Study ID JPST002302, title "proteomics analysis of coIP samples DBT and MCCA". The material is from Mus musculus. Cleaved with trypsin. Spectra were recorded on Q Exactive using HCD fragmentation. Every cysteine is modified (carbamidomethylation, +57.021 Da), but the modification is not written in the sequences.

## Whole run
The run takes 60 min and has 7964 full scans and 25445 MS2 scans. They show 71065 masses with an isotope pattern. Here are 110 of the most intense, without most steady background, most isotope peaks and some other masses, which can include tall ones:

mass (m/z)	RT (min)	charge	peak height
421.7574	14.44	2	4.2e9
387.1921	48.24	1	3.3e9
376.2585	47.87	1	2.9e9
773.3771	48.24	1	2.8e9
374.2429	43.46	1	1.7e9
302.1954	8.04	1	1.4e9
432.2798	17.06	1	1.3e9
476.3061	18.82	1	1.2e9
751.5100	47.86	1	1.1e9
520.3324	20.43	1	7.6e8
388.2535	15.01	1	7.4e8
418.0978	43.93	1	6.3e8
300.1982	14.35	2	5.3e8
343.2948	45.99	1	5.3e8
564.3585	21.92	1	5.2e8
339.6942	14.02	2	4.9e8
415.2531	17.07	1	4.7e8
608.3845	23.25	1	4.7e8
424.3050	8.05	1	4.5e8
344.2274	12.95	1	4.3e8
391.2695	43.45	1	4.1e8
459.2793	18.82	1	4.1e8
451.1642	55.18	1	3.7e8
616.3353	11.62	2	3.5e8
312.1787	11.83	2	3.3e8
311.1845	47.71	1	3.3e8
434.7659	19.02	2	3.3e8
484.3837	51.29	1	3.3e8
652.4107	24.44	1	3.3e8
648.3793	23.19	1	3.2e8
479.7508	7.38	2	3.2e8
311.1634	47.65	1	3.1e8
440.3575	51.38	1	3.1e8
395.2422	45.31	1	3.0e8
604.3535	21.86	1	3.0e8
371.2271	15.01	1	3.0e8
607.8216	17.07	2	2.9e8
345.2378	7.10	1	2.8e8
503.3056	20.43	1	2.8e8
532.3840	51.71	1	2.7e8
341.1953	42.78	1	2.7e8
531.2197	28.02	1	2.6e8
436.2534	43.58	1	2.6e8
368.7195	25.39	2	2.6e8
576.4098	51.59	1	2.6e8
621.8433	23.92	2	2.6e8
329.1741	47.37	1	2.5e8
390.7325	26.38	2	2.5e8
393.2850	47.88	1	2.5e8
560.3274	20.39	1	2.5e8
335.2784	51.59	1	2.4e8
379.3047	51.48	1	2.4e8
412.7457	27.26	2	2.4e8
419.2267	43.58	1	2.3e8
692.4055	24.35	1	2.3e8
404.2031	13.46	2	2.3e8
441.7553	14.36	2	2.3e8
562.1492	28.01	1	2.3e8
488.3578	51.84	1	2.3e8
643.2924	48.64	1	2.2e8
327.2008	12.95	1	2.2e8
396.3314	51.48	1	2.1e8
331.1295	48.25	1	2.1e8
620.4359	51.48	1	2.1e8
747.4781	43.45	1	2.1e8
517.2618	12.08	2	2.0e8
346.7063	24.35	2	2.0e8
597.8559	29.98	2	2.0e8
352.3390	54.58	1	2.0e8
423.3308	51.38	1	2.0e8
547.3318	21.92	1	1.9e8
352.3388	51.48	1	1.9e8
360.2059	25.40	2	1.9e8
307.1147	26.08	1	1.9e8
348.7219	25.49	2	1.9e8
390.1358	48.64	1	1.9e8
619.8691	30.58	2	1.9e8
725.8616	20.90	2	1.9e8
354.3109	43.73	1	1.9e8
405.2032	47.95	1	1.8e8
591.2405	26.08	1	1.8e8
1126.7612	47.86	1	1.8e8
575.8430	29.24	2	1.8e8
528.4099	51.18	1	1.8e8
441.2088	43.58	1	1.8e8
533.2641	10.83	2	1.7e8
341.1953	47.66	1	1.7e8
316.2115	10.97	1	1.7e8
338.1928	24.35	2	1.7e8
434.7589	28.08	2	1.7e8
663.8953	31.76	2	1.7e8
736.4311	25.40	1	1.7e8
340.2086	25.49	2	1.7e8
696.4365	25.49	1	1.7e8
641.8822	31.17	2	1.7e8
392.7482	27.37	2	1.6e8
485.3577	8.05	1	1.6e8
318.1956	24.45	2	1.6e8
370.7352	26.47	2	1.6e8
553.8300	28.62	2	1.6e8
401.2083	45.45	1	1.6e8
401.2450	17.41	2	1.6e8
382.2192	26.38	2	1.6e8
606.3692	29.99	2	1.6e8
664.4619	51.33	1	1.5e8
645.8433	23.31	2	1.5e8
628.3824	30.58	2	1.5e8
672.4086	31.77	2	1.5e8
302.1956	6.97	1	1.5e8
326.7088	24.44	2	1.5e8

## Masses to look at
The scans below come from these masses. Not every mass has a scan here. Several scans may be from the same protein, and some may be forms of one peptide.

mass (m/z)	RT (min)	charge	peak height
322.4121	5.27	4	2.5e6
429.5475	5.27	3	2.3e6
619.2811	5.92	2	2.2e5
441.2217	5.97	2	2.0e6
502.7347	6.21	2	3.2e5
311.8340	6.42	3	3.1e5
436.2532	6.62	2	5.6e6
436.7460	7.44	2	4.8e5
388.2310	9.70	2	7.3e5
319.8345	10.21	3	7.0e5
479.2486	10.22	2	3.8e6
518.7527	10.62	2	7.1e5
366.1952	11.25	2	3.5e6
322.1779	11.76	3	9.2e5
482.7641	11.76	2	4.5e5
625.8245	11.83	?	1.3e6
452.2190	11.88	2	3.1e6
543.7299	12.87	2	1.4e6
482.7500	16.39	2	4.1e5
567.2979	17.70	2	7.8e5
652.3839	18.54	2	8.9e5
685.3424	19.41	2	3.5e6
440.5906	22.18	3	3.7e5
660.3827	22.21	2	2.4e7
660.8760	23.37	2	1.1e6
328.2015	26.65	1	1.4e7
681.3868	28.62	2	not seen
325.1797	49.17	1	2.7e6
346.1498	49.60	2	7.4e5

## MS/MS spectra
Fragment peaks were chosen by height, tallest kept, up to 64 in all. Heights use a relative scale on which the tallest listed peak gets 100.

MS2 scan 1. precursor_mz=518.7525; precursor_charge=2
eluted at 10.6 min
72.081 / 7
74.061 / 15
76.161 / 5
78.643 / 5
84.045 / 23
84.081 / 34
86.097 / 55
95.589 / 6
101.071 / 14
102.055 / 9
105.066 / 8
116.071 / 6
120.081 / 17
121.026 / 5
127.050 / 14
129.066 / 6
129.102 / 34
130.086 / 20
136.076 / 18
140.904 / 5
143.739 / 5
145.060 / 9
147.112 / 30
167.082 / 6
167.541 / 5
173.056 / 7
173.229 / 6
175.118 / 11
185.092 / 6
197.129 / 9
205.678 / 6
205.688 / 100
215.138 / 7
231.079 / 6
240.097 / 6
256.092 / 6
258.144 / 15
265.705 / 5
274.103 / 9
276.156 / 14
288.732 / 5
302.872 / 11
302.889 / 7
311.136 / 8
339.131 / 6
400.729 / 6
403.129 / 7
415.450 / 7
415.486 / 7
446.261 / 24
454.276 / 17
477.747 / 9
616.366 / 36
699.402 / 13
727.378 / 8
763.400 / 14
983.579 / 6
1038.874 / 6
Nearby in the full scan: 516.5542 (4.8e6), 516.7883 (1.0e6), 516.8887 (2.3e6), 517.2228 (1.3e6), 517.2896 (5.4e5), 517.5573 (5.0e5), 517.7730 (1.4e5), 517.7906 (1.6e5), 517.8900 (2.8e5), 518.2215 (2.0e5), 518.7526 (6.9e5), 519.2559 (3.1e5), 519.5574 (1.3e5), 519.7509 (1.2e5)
Ions assigned: {"72.081": "immonium V", "74.061": "immonium T", "84.045": "immonium E-H2O", "84.081": "immonium K-NH3", "86.097": "immonium L/I", "102.055": "immonium E", "129.102": "y1-H2O", "130.086": "y1-NH3", "145.060": "a2", "147.112": "y1", "173.056": "b2", "256.092": "b3-H2O", "258.144": "y2-H2O", "274.103": "b3", "276.156": "y2", "403.129": "b4-H2O", "446.261": "y4", "616.366": "y6", "699.402": "y7-CH4SO", "763.400": "y7"}
Peptide candidates:
- GDTM(+15.99)VAGLEK: 0.99
From: Progranulin (Grn, P28798)

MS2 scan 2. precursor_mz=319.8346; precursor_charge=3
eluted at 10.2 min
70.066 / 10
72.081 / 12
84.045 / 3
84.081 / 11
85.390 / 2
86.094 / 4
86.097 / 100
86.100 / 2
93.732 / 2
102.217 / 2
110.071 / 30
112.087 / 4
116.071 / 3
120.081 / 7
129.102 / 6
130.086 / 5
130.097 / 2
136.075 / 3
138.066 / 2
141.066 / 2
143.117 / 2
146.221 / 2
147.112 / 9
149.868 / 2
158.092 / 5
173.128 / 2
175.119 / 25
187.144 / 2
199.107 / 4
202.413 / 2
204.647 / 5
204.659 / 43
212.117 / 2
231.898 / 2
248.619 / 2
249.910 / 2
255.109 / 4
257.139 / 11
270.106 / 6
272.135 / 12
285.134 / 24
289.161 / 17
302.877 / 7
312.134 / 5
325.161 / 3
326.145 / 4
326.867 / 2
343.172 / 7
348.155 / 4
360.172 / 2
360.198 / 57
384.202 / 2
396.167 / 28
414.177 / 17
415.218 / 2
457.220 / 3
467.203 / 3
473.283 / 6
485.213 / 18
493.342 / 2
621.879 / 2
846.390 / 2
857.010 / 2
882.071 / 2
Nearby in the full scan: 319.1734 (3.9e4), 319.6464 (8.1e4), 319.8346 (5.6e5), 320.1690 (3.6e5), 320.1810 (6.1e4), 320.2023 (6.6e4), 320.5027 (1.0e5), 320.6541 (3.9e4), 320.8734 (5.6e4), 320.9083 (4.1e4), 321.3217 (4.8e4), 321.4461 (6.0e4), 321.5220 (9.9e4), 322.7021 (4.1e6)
Ions assigned: {"84.045": "immonium E-H2O", "86.097": "immonium L/I", "110.071": "immonium H", "112.087": "immonium R-NH3", "120.081": "immonium F", "158.092": "y1-NH3", "175.119": "y1", "257.139": "a2", "272.135": "y2-NH3", "285.134": "b2", "289.161": "y2", "343.172": "y3-NH3", "348.155": "internal FEA", "360.198": "y3", "396.167": "b3-H2O", "414.177": "b3", "457.220": "a4", "467.203": "b4-H2O", "473.283": "y4", "485.213": "b4"}
Peptide candidates:
- HFEALANR: 0.99
From: Protein transport protein Sec23A (Sec23a, Q01405)

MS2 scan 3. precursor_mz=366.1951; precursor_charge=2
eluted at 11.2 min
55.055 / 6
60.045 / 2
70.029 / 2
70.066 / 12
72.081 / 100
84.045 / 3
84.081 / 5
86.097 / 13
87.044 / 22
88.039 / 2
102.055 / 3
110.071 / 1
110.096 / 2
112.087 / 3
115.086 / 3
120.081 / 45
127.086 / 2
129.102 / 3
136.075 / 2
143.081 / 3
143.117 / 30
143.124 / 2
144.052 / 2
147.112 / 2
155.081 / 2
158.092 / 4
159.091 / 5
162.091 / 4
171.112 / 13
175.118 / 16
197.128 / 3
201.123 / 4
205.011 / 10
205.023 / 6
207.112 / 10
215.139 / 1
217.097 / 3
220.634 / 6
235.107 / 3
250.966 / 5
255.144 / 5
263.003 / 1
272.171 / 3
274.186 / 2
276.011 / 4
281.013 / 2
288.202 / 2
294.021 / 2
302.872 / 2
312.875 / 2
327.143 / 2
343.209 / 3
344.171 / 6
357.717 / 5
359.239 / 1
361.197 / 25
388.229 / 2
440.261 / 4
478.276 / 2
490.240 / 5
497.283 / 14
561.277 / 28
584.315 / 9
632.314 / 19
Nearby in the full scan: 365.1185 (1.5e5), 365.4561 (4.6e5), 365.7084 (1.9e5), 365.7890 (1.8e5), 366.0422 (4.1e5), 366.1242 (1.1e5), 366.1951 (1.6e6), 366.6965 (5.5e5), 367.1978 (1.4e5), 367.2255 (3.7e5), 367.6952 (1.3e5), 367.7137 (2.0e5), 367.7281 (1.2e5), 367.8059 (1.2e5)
Ions assigned: {"60.045": "immonium S", "70.066": "immonium P", "112.087": "immonium R-NH3", "120.081": "immonium F", "158.092": "y1-NH3", "175.118": "y1", "207.112": "a2", "217.097": "b2-H2O", "220.634": "y4++", "235.107": "b2", "255.144": "y2-NH3", "272.171": "y2", "343.209": "y3", "440.261": "y4", "497.283": "y5", "584.315": "y6"}
Peptide candidates:
- FSGPAPR: 0.99
From: Immunoglobulin heavy constant mu (Ighm, P01872)

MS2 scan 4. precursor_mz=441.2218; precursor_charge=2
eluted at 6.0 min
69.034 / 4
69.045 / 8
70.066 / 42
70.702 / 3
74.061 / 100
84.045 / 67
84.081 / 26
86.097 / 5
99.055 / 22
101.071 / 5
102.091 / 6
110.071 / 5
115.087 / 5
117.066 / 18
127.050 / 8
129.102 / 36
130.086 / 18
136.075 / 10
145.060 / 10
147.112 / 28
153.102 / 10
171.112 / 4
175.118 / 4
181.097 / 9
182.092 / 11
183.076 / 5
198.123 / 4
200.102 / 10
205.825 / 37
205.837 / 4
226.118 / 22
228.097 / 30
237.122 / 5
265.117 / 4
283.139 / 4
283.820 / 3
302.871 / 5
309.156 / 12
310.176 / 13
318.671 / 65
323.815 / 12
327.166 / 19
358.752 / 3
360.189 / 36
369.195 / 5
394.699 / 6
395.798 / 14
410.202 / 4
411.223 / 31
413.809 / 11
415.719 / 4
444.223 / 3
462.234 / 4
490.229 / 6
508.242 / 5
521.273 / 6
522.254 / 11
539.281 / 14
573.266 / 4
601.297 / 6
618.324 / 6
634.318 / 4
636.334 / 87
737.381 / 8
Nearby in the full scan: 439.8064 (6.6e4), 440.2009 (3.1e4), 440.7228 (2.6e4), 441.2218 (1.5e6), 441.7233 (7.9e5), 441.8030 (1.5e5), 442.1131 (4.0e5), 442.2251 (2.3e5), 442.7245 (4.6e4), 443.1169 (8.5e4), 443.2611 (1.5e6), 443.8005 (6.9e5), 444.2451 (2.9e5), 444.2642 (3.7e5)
Ions assigned: {"70.066": "immonium P", "74.061": "immonium T", "84.045": "immonium Q-NH3", "84.081": "immonium K-NH3", "101.071": "immonium Q", "117.066": "a2", "127.050": "b2-H2O", "129.102": "y1-H2O", "130.086": "y1-NH3", "136.075": "immonium Y", "145.060": "b2", "147.112": "y1", "198.123": "internal PQ-CO", "226.118": "internal PQ", "228.097": "b3-H2O", "237.122": "internal TY-CO", "265.117": "internal TY", "309.156": "internal TPQ-H2O", "310.176": "y2", "318.671": "y5++", "327.166": "internal TPQ", "360.189": "y6-H2O++", "369.195": "y6++", "411.223": "y3", "490.229": "internal PQTY", "521.273": "y4-H2O", "522.254": "y4-NH3", "539.281": "y4", "618.324": "y5-H2O", "636.334": "y5", "737.381": "y6"}
Peptide candidates:
- GSTPQTYK: 0.99
From: Immunoglobulin heavy constant mu (Ighm, P01872)

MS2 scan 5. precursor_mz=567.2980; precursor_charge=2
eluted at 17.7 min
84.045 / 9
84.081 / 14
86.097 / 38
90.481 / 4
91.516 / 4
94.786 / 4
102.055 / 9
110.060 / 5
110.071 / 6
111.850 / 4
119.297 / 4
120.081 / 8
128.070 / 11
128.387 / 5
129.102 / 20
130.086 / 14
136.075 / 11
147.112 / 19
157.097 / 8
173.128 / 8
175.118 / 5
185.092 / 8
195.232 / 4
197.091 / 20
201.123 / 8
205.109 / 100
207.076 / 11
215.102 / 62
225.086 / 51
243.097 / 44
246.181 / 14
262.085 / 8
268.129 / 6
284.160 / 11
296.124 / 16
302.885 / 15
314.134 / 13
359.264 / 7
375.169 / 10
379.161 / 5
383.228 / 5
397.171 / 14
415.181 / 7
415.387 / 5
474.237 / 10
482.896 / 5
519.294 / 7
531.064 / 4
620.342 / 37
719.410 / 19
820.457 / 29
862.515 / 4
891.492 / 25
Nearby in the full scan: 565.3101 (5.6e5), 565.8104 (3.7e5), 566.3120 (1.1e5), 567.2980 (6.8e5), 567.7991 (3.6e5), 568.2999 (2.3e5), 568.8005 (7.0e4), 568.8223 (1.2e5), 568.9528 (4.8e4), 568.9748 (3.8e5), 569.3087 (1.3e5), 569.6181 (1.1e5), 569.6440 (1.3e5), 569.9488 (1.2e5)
Ions assigned: {"84.045": "immonium E-H2O", "84.081": "immonium K-NH3", "86.097": "immonium L/I", "102.055": "immonium E", "128.070": "a1", "129.102": "y1-H2O", "130.086": "y1-NH3", "147.112": "y1", "173.128": "internal TV-CO", "201.123": "internal TV", "215.102": "a2", "225.086": "b2-H2O", "243.097": "b2", "246.181": "y2", "262.085": "internal TC", "296.124": "b3-H2O", "314.134": "b3", "359.264": "y3", "375.169": "internal TCL", "397.171": "b4-H2O", "415.181": "b4", "474.237": "internal VTCL", "519.294": "y4", "620.342": "y5", "719.410": "y6", "820.457": "y7", "891.492": "y8"}
Peptide candidates:
- (+26.02)-ESATVTCLVK: 0.85
From: Immunoglobulin heavy constant mu (Ighm, P01872)

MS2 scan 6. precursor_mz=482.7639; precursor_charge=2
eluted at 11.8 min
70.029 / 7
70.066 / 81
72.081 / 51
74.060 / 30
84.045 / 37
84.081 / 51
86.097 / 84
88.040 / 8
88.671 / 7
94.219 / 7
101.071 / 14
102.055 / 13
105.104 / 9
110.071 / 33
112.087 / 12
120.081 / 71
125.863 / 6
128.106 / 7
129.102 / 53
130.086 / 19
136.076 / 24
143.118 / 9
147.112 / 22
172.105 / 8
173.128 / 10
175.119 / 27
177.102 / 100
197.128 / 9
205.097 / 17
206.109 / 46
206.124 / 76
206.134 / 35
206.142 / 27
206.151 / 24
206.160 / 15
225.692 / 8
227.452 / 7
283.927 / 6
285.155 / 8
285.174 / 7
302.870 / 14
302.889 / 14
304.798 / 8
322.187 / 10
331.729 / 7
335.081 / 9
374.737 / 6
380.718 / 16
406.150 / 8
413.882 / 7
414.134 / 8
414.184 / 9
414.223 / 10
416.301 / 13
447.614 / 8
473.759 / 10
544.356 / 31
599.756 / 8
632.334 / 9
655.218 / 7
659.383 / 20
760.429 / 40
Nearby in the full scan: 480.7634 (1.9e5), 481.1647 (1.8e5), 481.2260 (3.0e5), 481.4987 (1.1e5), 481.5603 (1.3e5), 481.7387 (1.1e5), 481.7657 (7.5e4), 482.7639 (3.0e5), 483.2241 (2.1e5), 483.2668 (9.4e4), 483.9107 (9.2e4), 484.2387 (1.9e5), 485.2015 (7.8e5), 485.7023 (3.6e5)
Ions assigned: {"74.060": "immonium T", "84.045": "immonium Q-NH3", "84.081": "immonium K-NH3", "86.097": "immonium L/I", "88.040": "immonium D", "101.071": "immonium Q", "112.087": "immonium R-NH3", "120.081": "immonium F", "129.102": "y1-H2O", "130.086": "y1-NH3", "147.112": "y1", "177.102": "a2", "205.097": "b2", "380.718": "y6++", "416.301": "y3", "473.759": "p-H2O++", "544.356": "y4", "659.383": "y5", "760.429": "y6"}
Peptide candidates:
- GFTDQLRK: 0.98
From: Protein argonaute-3 (Ago3, Q8CJF9)

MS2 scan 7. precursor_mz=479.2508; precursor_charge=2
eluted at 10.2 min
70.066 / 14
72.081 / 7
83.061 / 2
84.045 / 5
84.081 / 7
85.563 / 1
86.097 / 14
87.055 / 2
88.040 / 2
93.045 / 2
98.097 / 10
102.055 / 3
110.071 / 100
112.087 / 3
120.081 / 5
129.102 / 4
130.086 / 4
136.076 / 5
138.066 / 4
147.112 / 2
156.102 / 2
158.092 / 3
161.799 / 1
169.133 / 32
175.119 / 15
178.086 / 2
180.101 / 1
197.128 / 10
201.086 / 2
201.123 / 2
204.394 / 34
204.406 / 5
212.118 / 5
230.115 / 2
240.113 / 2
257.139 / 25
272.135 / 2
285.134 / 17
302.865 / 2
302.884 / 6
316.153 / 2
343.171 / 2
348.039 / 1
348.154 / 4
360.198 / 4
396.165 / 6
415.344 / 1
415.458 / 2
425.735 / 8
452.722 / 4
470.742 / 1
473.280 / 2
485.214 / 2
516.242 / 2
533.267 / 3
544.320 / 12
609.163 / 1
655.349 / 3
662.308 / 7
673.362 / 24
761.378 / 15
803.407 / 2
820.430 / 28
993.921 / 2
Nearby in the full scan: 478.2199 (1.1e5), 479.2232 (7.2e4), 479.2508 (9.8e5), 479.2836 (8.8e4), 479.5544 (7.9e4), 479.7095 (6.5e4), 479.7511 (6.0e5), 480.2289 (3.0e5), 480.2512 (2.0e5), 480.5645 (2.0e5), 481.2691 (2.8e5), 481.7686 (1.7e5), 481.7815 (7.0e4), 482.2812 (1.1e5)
Same neutral mass as scan 2, in a different charge state and at about the same time. Shared peaks include scan 2's b2, b4, y1, y3 and y4.
Ions assigned: {"84.045": "immonium E-H2O", "86.097": "immonium L/I", "87.055": "immonium N", "102.055": "immonium E", "110.071": "immonium H", "112.087": "immonium R-NH3", "120.081": "immonium F", "158.092": "y1-NH3", "175.119": "y1", "201.086": "internal EA", "257.139": "a2", "272.135": "y2-NH3", "285.134": "b2", "343.171": "y3-NH3", "348.154": "internal FEA", "360.198": "y3", "396.165": "b3-H2O", "473.280": "y4", "485.214": "b4", "544.320": "y5", "655.349": "y6-H2O", "673.362": "y6", "803.407": "y7-NH3", "820.430": "y7"}
Peptide candidates:
- HFEALANR: 0.99
From: Protein transport protein Sec23A (Sec23a, Q01405)

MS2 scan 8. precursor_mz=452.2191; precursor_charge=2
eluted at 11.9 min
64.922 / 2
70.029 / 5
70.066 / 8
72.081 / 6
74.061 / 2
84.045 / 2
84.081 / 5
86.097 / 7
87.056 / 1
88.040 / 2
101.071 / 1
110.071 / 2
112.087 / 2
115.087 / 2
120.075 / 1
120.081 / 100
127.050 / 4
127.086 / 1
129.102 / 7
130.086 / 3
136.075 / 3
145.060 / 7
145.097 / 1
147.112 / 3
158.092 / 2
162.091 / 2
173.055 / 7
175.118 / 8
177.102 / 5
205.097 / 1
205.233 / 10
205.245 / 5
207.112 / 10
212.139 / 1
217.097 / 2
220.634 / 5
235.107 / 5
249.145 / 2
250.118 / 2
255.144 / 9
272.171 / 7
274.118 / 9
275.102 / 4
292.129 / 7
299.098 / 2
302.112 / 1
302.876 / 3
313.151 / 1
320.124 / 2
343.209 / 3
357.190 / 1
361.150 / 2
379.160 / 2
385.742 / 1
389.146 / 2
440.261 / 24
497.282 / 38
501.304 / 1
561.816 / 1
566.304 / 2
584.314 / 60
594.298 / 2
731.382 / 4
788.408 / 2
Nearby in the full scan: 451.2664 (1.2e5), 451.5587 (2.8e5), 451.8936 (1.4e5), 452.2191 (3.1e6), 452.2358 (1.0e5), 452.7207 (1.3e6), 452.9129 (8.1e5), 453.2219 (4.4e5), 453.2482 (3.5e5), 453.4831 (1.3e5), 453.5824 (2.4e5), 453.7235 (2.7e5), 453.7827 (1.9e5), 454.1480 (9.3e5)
Relative to scan 3, this peptide measures about 172.05 Da heavier. Shared peaks include that scan's y1, y2, y3, y4, y4++, y5 and y6.
Ions assigned: {"70.066": "immonium P", "88.040": "a1", "112.087": "immonium R-NH3", "120.081": "immonium F", "145.060": "a2", "158.092": "y1-NH3", "173.055": "b2", "175.118": "y1", "177.102": "internal GF-CO", "205.097": "internal GF", "207.112": "internal FS-CO", "217.097": "internal FS-H2O", "220.634": "y4++", "235.107": "internal FS", "249.145": "y5++", "255.144": "y2-NH3", "272.171": "y2", "292.129": "a3", "302.112": "b3-H2O", "313.151": "internal SGPA", "320.124": "b3", "343.209": "y3", "357.190": "y7-H2O++", "389.146": "b4-H2O", "440.261": "y4", "497.282": "y5", "566.304": "y6-H2O", "584.314": "y6", "731.382": "y7", "788.408": "y8"}
Peptide candidates:
- DGFSGPAPR: 0.99
From: Immunoglobulin heavy constant mu (Ighm, P01872)

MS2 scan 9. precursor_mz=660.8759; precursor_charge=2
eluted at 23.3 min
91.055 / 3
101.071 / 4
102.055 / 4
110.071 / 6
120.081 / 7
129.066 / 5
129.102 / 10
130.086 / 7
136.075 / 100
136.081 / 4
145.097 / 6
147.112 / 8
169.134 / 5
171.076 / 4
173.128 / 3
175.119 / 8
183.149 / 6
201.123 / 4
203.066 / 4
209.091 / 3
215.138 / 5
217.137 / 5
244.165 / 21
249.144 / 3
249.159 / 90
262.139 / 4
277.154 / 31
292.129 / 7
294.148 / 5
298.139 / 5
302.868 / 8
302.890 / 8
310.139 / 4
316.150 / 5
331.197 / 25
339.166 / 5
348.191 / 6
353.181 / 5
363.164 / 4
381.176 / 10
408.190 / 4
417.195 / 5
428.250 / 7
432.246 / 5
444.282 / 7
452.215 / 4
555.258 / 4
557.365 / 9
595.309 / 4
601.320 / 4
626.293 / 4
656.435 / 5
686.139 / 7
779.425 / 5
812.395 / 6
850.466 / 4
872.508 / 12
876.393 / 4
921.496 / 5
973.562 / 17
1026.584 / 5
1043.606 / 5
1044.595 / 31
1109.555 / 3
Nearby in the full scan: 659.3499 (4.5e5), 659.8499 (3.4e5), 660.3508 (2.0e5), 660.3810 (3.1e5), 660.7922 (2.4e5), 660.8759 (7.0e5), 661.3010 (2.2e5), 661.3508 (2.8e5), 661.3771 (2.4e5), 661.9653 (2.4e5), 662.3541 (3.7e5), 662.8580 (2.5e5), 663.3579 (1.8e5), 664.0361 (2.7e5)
Ions assigned: {"129.102": "y1-H2O", "130.086": "y1-NH3", "136.075": "immonium Y", "147.112": "y1", "173.128": "internal LS-CO", "201.123": "internal LS", "244.165": "y2", "249.159": "a2", "277.154": "b2", "298.139": "internal SQ(+0.98)V-H2O", "316.150": "internal SQ(+0.98)V", "331.197": "y3", "348.191": "b3", "417.195": "internal TSQ(+0.98)V", "444.282": "y4", "557.365": "y5", "656.435": "y6", "872.508": "y8", "973.562": "y9", "1026.584": "y10-H2O", "1044.595": "y10"}
Peptide candidates:
- YLATSQ(+0.98)VLLSPK: 0.98
From: Immunoglobulin heavy constant mu (Ighm, P01872)

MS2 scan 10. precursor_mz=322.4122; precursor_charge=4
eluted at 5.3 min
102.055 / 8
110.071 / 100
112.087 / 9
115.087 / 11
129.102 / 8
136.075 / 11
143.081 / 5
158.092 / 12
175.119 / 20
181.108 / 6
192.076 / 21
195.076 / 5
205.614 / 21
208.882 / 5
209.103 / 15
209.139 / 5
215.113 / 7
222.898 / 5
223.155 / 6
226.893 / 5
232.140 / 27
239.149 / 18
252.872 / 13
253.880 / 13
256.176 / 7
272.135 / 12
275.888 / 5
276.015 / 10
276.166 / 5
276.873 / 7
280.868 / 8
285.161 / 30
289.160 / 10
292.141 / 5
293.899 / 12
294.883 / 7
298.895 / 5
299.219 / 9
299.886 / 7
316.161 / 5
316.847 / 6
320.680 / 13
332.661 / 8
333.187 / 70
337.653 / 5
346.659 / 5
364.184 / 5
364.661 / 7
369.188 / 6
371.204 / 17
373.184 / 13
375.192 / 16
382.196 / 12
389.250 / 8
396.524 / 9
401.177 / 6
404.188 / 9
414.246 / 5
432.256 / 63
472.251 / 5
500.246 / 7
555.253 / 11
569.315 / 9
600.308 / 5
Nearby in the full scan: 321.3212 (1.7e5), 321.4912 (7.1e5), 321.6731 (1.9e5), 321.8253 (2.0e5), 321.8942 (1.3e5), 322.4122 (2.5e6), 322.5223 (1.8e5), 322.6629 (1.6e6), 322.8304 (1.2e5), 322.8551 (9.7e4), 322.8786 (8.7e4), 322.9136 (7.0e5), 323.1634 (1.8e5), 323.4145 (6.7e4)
Ions assigned: {"102.055": "immonium E", "110.071": "immonium H", "112.087": "immonium R-NH3", "158.092": "y1-NH3", "175.119": "y1", "181.108": "internal AH-CO", "209.103": "internal AH", "215.113": "y2-NH3", "232.140": "y2", "239.149": "b2-NH3", "256.176": "b2", "272.135": "internal RD", "285.161": "y5++", "316.161": "y3-NH3", "320.680": "y6++", "333.187": "y3", "371.204": "b3", "396.524": "y10+++", "401.177": "internal RDE", "414.246": "y4-H2O", "432.256": "y4", "472.251": "a4", "500.246": "b4", "569.315": "y5"}
Peptide candidates:
- VRDEM(+15.99)AHVTGR: 0.99
From: Protein argonaute-3 (Ago3, Q8CJF9)

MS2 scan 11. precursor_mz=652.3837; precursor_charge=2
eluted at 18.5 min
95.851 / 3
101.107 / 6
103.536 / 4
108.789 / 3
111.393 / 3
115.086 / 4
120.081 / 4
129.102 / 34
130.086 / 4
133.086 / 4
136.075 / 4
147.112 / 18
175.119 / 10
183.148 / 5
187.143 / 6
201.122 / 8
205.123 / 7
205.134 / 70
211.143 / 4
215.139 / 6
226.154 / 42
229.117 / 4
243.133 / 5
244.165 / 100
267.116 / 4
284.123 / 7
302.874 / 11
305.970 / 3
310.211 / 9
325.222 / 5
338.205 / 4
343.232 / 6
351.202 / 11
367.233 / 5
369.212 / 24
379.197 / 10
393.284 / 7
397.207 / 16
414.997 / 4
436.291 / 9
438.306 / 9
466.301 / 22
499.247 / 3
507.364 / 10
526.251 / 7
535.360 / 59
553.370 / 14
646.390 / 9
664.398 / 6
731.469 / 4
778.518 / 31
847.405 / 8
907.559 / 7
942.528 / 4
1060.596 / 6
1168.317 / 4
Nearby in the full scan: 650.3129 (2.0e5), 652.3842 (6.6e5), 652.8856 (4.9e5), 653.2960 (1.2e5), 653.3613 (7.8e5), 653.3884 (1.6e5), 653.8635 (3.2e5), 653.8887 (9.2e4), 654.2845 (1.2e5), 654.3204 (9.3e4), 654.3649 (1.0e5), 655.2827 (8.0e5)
Ions assigned: {"101.107": "immonium K", "129.102": "y1-H2O", "130.086": "y1-NH3", "147.112": "y1", "226.154": "y2-H2O", "244.165": "y2", "284.123": "b3", "310.211": "internal PIV", "325.222": "y3-H2O", "343.232": "y3", "369.212": "a4", "379.197": "b4-H2O", "397.207": "b4", "436.291": "internal PKPI", "438.306": "y4-H2O", "526.251": "b5", "535.360": "internal PKPIV", "553.370": "y5", "778.518": "y7", "907.559": "y8", "1060.596": "b10"}
Peptide candidates:
- (-17.03)-QATLEPKPIVPK: 0.99
From: Junctophilin-2 (Jph2, Q9ET78)

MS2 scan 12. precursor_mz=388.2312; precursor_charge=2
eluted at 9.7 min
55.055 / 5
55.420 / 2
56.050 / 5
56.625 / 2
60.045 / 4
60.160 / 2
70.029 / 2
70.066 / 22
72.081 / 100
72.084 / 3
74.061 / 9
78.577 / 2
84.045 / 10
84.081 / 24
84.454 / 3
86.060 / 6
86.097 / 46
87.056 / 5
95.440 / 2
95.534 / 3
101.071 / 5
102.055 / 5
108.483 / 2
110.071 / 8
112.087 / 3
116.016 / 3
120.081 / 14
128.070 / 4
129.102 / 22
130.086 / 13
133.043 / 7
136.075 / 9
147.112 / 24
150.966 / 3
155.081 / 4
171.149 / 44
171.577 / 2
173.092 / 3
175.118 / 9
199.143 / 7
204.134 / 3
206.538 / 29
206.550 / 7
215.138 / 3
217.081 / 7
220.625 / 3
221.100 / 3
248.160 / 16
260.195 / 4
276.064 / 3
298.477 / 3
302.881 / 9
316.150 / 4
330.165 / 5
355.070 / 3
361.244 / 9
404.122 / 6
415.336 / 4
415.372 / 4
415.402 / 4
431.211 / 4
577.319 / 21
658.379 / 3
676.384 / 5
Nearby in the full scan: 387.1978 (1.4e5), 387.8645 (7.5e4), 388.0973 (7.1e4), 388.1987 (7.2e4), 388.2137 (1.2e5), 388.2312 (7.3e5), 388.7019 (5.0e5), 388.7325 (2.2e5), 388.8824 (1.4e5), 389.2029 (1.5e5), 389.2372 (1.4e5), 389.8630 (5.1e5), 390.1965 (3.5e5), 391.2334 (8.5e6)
Ions assigned: {"60.045": "immonium S", "72.081": "immonium V", "74.061": "immonium T", "84.045": "immonium E-H2O", "84.081": "immonium K-NH3", "86.097": "immonium L/I", "102.055": "immonium E", "129.102": "y1-H2O", "130.086": "y1-NH3", "147.112": "y1", "171.149": "a2", "199.143": "b2", "215.138": "internal LT", "217.081": "internal ES", "248.160": "y2", "316.150": "internal VES", "330.165": "internal ESL", "361.244": "y3", "431.211": "internal ESLT", "577.319": "y5", "658.379": "y6-H2O", "676.384": "y6"}
Peptide candidates:
- VVESLTK: 0.95
From: Nik-related protein kinase (Nrk, Q9R0G8)

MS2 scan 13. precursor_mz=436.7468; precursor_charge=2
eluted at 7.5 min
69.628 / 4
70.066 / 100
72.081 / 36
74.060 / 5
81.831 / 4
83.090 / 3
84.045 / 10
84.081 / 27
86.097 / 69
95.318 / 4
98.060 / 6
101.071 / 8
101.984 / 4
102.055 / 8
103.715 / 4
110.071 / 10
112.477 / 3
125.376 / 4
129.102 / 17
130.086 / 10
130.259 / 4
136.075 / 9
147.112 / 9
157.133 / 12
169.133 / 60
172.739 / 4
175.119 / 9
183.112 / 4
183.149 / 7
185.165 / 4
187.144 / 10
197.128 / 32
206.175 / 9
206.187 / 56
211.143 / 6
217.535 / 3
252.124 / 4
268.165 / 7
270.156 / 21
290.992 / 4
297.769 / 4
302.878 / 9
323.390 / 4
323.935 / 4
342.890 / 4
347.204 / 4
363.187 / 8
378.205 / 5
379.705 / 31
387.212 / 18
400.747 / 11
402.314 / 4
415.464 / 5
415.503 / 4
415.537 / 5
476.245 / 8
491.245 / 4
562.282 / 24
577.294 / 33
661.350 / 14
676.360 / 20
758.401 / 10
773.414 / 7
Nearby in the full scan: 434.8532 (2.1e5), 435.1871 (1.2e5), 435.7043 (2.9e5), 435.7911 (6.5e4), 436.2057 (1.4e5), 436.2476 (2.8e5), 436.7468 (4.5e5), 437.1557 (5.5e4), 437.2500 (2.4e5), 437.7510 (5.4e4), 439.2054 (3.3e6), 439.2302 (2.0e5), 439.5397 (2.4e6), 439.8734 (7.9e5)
Ions assigned: {"70.066": "immonium P", "72.081": "immonium V", "74.060": "immonium T", "169.133": "a2", "175.119": "y1", "197.128": "b2", "347.204": "y3", "378.205": "y7-H2O++", "387.212": "y7++", "476.245": "y4", "577.294": "y5", "676.360": "y6", "773.414": "y7"}
Peptide candidates:
- VPVTQ(+0.98)ATR: 0.99
From: Protein transport protein Sec23A (Sec23a, Q01405)

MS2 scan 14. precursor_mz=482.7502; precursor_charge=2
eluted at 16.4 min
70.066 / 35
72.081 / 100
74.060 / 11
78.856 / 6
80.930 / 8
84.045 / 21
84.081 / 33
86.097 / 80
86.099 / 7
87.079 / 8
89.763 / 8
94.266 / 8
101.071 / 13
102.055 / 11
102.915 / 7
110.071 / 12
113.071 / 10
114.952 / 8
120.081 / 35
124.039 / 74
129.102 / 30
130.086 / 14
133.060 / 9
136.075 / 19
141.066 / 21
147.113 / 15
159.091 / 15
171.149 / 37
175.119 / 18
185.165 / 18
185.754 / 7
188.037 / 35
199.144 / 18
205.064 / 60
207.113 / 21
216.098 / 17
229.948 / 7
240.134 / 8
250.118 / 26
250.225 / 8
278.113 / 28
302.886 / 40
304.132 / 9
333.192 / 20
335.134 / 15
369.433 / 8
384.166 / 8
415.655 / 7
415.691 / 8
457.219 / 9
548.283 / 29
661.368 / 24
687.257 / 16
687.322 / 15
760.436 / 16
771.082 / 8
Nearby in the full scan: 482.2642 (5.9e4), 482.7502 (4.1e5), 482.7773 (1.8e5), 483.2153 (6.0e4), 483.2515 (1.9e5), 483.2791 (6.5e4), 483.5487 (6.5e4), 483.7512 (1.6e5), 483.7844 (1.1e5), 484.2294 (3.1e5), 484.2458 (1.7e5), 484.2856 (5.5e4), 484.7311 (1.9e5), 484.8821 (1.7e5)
Ions assigned: {"72.081": "immonium V", "84.045": "immonium Q-NH3", "84.081": "immonium K-NH3", "86.097": "immonium L/I", "101.071": "immonium Q", "129.102": "y1-H2O", "130.086": "y1-NH3", "141.066": "b2-CH4SO", "147.113": "y1", "159.091": "immonium W", "205.064": "b2", "240.134": "b3-CH4SO", "304.132": "b3", "333.192": "y2", "548.283": "y4", "661.368": "y5", "760.436": "y6"}
Peptide candidates:
- GM(+15.99)VLSQWK: 0.99
From: F-box only protein 40 (Fbxo40, P62932)

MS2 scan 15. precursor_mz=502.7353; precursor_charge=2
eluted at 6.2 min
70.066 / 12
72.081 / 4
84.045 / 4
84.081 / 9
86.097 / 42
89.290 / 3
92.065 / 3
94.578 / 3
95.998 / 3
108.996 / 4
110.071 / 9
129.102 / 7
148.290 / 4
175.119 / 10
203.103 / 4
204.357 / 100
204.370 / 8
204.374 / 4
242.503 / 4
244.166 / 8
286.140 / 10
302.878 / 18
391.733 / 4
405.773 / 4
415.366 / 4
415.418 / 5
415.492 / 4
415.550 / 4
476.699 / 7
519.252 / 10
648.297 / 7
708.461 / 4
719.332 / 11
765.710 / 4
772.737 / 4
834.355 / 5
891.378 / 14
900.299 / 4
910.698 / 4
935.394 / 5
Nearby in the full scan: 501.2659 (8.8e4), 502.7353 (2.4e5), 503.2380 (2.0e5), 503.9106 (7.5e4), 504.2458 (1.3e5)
Ions assigned: {"84.045": "immonium E-H2O", "86.097": "immonium L/I", "175.119": "y1", "286.140": "b3", "519.252": "y5", "648.297": "y6", "719.332": "y7", "834.355": "y8", "891.378": "y9"}
Peptide candidates:
- IGDAEGSAER: 0.99
From: F-box only protein 40 (Fbxo40, P62932)

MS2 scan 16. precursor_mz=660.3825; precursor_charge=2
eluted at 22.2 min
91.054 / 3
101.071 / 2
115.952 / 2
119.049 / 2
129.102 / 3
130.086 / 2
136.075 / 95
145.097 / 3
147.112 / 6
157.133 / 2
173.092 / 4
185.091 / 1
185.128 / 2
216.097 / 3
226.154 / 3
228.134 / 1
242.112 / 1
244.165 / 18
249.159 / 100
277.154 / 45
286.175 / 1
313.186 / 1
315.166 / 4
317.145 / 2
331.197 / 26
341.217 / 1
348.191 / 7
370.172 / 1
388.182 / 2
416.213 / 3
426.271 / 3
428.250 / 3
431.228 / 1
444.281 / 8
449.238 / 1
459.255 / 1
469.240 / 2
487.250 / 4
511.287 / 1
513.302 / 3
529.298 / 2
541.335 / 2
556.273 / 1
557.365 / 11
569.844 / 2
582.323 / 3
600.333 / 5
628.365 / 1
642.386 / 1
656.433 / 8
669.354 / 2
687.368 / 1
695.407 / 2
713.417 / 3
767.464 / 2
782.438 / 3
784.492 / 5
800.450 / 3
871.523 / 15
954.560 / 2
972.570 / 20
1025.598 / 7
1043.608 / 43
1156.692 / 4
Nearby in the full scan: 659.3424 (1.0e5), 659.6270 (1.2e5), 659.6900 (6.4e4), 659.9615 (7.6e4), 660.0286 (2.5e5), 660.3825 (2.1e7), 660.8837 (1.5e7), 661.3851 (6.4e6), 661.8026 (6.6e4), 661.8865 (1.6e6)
Against scan 9, the neutral mass is about 0.99 Da lighter. Shared peaks include that scan's b2, b3, y1, y2, y3, y4, y5 and y6. Shifted by that mass: that scan's y8 to 871.523, y9 to 972.570, y10 to 1043.608.
Ions assigned: {"101.071": "immonium Q", "129.102": "y1-H2O", "130.086": "y1-NH3", "136.075": "immonium Y", "145.097": "internal AT-CO", "147.112": "y1", "157.133": "internal LA-CO", "173.092": "internal AT", "185.091": "internal SP", "185.128": "internal LA", "216.097": "internal SQ", "226.154": "y2-H2O", "228.134": "internal QV", "244.165": "y2", "249.159": "a2", "277.154": "b2", "286.175": "internal LAT", "313.186": "y3-H2O", "315.166": "internal SQV", "317.145": "internal TSQ", "331.197": "y3", "341.217": "internal QVL", "348.191": "b3", "388.182": "internal ATSQ", "416.213": "internal TSQV", "426.271": "y4-H2O", "428.250": "internal SQVL", "431.228": "b4-H2O", "444.281": "y4", "449.238": "b4", "513.302": "y10-H2O++", "557.365": "y5", "569.844": "y11-H2O++", "656.433": "y6", "767.464": "y7-NH3", "784.492": "y7", "871.523": "y8", "954.560": "y9-H2O", "972.570": "y9", "1025.598": "y10-H2O", "1043.608": "y10", "1156.692": "y11"}
Peptide candidates:
- YLATSQVLLSPK: 0.99
From: Immunoglobulin heavy constant mu (Ighm, P01872)

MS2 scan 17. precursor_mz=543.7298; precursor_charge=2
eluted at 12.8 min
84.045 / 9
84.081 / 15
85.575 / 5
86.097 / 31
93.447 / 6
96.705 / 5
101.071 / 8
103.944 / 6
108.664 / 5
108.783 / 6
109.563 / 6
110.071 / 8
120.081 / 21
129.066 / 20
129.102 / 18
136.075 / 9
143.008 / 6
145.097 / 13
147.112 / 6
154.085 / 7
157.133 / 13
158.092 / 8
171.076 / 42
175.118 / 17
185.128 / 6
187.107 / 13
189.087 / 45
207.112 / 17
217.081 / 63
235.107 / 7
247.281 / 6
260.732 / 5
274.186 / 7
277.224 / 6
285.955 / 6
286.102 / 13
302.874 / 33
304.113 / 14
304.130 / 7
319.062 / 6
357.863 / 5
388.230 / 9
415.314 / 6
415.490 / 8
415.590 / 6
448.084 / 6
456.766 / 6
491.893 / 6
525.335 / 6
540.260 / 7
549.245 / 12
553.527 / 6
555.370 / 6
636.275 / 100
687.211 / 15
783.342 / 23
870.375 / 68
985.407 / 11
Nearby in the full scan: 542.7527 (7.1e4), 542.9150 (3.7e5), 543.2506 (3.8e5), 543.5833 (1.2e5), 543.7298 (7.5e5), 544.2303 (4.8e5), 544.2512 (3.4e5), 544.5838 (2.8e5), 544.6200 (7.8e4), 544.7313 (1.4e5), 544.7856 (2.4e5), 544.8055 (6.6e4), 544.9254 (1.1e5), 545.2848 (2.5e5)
Ions assigned: {"120.081": "immonium F", "158.092": "y1-NH3", "175.118": "y1", "189.087": "a2", "207.112": "internal SF-CO", "217.081": "b2", "235.107": "internal SF", "274.186": "y2", "286.102": "b3-H2O", "304.113": "b3", "549.245": "y4", "636.275": "y5", "783.342": "y6", "870.375": "y7", "985.407": "y8"}
Peptide candidates:
- TDSFSCN(+0.98)VR: 0.98
From: Ighg protein (Ighg, Q91Z05)

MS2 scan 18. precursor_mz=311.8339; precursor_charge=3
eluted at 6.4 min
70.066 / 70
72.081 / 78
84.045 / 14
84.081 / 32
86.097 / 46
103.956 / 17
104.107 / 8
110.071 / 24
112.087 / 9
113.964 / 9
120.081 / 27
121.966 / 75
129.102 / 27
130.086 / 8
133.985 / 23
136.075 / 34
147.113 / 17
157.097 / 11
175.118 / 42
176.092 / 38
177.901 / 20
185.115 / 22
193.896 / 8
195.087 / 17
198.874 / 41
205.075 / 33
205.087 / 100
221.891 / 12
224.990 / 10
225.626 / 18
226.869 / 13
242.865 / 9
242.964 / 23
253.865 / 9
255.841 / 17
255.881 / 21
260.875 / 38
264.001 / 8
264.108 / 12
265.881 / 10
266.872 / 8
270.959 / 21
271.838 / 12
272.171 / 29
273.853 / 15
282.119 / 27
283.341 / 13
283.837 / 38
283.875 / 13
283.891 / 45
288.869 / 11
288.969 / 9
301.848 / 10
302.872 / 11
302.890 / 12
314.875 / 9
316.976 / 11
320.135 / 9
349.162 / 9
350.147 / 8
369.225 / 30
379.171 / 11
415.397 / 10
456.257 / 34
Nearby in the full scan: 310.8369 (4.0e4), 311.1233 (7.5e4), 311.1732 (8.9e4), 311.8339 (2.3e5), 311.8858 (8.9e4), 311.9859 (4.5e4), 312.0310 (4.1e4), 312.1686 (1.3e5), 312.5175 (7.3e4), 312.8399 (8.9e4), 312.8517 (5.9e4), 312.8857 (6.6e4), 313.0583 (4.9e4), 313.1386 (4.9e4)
Ions assigned: {"70.066": "immonium P", "72.081": "immonium V", "110.071": "immonium H", "112.087": "immonium R-NH3", "175.118": "y1", "185.115": "y3++", "195.087": "b2", "264.108": "b3-H2O", "272.171": "y2", "282.119": "b3", "369.225": "y3", "379.171": "b4", "456.257": "y4"}
Peptide candidates:
- GHSPVSPPR: 0.99
From: PGC-1 and ERR-induced regulator in muscle protein 1 (Perm1, Q149B8)

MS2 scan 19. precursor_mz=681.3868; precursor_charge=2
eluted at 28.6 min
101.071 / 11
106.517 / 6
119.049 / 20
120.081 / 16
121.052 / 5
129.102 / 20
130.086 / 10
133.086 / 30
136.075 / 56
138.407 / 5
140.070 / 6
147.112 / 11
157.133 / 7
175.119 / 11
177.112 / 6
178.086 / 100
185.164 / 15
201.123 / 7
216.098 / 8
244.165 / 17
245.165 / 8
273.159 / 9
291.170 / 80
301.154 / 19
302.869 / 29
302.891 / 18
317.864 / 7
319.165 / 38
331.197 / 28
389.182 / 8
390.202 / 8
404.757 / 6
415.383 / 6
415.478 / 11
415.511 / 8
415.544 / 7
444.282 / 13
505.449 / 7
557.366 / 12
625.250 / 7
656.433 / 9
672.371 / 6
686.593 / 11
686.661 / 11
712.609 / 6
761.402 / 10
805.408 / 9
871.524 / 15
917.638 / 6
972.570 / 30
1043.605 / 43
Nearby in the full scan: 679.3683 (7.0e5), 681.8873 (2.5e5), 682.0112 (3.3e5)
Relative to scan 16, this peptide measures about 42.01 Da heavier. Recurring here: scan 16's y2, y3, y4, y5, y6, y8, y9 and y10. Shifted by that mass: scan 16's b2 to 319.165, b3 to 390.202.
Ions assigned: {"101.071": "immonium Q", "129.102": "y1-H2O", "130.086": "y1-NH3", "136.075": "immonium Y", "147.112": "y1", "178.086": "a1", "201.123": "internal LS", "216.098": "internal SQ", "244.165": "y2", "291.170": "a2", "301.154": "b2-H2O", "319.165": "b2", "331.197": "y3", "390.202": "b3", "444.282": "y4", "557.366": "y5", "656.433": "y6", "805.408": "b7", "871.524": "y8", "972.570": "y9", "1043.605": "y10"}
Peptide candidates:
- (+42.01)-YLATSQVLLSPK: 0.70
From: Immunoglobulin heavy constant mu (Ighm, P01872), if the peptide is right

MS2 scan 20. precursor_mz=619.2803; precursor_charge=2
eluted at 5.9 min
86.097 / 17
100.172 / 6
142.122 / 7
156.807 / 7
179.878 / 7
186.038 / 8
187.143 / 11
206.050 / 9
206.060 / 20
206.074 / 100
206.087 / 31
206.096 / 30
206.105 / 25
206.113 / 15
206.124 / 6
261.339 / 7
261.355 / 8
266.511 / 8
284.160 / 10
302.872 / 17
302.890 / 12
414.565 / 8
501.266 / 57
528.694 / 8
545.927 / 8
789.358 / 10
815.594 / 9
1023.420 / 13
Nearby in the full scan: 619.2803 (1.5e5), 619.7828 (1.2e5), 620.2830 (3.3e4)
Ions assigned: {"86.097": "immonium L/I", "187.143": "a2", "284.160": "b3-H2O", "501.266": "y4", "789.358": "y6", "1023.420": "y8"}
Peptide candidates:
- LTSM(+15.99)CQPQEK: 0.90
From: F-box only protein 40 (Fbxo40, P62932)

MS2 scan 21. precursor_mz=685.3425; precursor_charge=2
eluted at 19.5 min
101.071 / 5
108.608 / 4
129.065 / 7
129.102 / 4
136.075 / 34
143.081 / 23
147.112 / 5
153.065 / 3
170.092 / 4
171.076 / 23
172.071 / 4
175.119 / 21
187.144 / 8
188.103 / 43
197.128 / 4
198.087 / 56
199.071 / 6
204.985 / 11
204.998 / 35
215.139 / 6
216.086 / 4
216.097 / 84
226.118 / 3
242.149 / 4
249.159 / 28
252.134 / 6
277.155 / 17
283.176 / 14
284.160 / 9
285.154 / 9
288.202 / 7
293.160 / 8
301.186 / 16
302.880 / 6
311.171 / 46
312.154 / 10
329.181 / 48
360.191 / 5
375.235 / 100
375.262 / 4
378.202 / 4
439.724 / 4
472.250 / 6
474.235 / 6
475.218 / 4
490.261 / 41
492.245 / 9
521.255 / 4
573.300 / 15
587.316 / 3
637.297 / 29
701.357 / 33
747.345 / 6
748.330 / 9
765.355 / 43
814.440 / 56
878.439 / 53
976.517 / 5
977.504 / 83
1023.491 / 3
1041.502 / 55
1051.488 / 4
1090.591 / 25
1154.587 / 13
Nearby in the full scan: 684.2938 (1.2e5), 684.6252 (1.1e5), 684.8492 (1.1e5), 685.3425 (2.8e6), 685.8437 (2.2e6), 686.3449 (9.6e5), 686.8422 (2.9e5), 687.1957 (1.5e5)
Ions assigned: {"101.071": "immonium Q", "136.075": "immonium Y", "175.119": "y1", "187.144": "internal TL-CO", "188.103": "a2", "197.128": "internal TL-H2O", "198.087": "b2-H2O", "199.071": "b2-NH3", "215.139": "internal TL", "216.097": "b2", "242.149": "internal LQ", "249.159": "internal LY-CO", "277.155": "internal LY", "288.202": "y2", "301.186": "a3", "311.171": "b3-H2O", "312.154": "b3-NH3", "329.181": "b3", "360.191": "internal TLY-H2O", "375.235": "y3", "378.202": "internal TLY", "439.724": "y7++", "472.250": "y4-H2O", "474.235": "b4-H2O", "475.218": "b4-NH3", "490.261": "y4", "492.245": "b4", "521.255": "y8++", "573.300": "y5-CH4SO", "587.316": "b5-H2O", "637.297": "y5", "701.357": "y6-CH4SO", "747.345": "y6-H2O", "748.330": "y6-NH3", "765.355": "y6", "814.440": "y7-CH4SO", "878.439": "y7", "977.504": "y8-CH4SO", "1023.491": "y8-H2O", "1041.502": "y8", "1090.591": "y9-CH4SO", "1154.587": "y9"}
Peptide candidates:
- NTLYLQM(+15.99)S(+27.99)SLR: 0.80
- NTLYLQM(+15.99)SS(+27.99)LR: 0.10
From: Ig heavy chain V region 5-76 (P18529)

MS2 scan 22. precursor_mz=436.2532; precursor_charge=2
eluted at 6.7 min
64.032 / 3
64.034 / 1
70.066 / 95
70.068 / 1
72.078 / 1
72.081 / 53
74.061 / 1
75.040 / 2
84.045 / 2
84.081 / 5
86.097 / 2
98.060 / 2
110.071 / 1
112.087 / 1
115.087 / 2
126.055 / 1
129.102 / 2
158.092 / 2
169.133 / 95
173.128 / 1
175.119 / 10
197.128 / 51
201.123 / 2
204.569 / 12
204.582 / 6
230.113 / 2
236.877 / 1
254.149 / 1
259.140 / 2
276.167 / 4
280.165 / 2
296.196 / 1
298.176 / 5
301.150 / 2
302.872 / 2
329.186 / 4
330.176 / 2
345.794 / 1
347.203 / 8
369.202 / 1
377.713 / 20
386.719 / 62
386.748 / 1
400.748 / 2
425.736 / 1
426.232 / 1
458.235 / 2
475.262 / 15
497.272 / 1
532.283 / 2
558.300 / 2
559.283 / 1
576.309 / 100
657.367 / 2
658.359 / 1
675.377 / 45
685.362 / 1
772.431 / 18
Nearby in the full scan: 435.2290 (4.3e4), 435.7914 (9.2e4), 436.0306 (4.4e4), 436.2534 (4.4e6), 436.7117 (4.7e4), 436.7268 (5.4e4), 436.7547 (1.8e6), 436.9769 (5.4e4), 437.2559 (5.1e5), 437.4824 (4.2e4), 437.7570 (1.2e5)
Relative to scan 13, the neutral mass is about 0.99 Da lighter. Shared peaks include that scan's b2, y1 and y3. Shifted by that mass, divided by the ion's charge: scan 13's y4 to 475.262, y5 to 576.309, y6 to 675.377, y7 to 772.431, y7++ to 386.719.
Ions assigned: {"70.066": "immonium P", "72.081": "immonium V", "74.061": "immonium T", "84.045": "immonium Q-NH3", "112.087": "immonium R-NH3", "158.092": "y1-NH3", "169.133": "a2", "173.128": "internal VT-CO", "175.119": "y1", "197.128": "b2", "201.123": "internal VT", "230.113": "internal TQ", "259.140": "y2-NH3", "276.167": "y2", "280.165": "internal PVT-H2O", "296.196": "b3", "298.176": "internal PVT", "301.150": "internal TQA", "329.186": "y6-H2O++", "330.176": "y3-NH3", "347.203": "y3", "377.713": "y7-H2O++", "386.719": "y7++", "426.232": "internal PVTQ", "458.235": "y4-NH3", "475.262": "y4", "497.272": "internal PVTQA", "558.300": "y5-H2O", "559.283": "y5-NH3", "576.309": "y5", "657.367": "y6-H2O", "675.377": "y6", "772.431": "y7"}
Peptide candidates:
- VPVTQATR: 0.99
From: Protein transport protein Sec23A (Sec23a, Q01405)

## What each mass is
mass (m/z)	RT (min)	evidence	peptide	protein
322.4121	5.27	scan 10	VRDEM(+15.99)AHVTGR	Ago3
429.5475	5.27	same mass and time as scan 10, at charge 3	VRDEM(+15.99)AHVTGR	Ago3
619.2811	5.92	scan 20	LTSM(+15.99)CQPQEK	Fbxo40
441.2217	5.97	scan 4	GSTPQTYK	Ighm
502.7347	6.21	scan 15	IGDAEGSAER	Fbxo40
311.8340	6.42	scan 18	GHSPVSPPR	Perm1
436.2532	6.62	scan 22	VPVTQATR	Sec23a
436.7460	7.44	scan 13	VPVTQ(+0.98)ATR	Sec23a
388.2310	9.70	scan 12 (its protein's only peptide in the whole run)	VVESLTK	Nrk (rests on one peptide)
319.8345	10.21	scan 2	HFEALANR	Sec23a
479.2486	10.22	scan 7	HFEALANR	Sec23a
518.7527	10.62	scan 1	GDTM(+15.99)VAGLEK	Grn
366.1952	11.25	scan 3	FSGPAPR	Ighm
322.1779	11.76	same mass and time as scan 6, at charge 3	GFTDQLRK	Ago3
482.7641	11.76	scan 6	GFTDQLRK	Ago3
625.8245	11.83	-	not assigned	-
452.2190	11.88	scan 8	DGFSGPAPR	Ighm
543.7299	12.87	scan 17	TDSFSCN(+0.98)VR	Ighg
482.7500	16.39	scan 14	GM(+15.99)VLSQWK	Fbxo40
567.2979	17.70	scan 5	(+26.02)-ESATVTCLVK	Ighm
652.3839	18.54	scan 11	(-17.03)-QATLEPKPIVPK	Jph2
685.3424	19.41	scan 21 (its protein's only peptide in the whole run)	NTLYLQM(+15.99)S(+27.99)SLR (site uncertain)	Ig heavy chain V region 5-76 (P18529) (rests on one peptide)
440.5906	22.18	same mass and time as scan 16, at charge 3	YLATSQVLLSPK	Ighm
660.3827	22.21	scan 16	YLATSQVLLSPK	Ighm
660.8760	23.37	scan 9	YLATSQ(+0.98)VLLSPK	Ighm
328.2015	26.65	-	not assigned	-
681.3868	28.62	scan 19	(+42.01)-YLATSQVLLSPK (uncertain)	Ighm, if the peptide is right
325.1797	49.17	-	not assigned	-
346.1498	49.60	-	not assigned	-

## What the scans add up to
- Scans 2, 7, 13 and 22: 2 peptides of Protein transport protein Sec23A (Sec23a, Q01405). These scans cover residues 209-216 and 330-337 of its 765 residues.
- Scans 3, 4, 5, 8, 9 and 16: 5 peptides of Immunoglobulin heavy constant mu (Ighm, P01872). These scans cover residues 65-76, 121-129, 171-178 and 346-355 of its 454 residues. Scan 19 may belong here too.
- Scans 6 and 10: 2 peptides of Protein argonaute-3 (Ago3, Q8CJF9). These scans cover residues 402-412 and 470-477 of its 860 residues.
- Scans 14, 15 and 20: 3 peptides of F-box only protein 40 (Fbxo40, P62932). These scans cover residues 258-267, 617-624 and 683-692 of its 710 residues.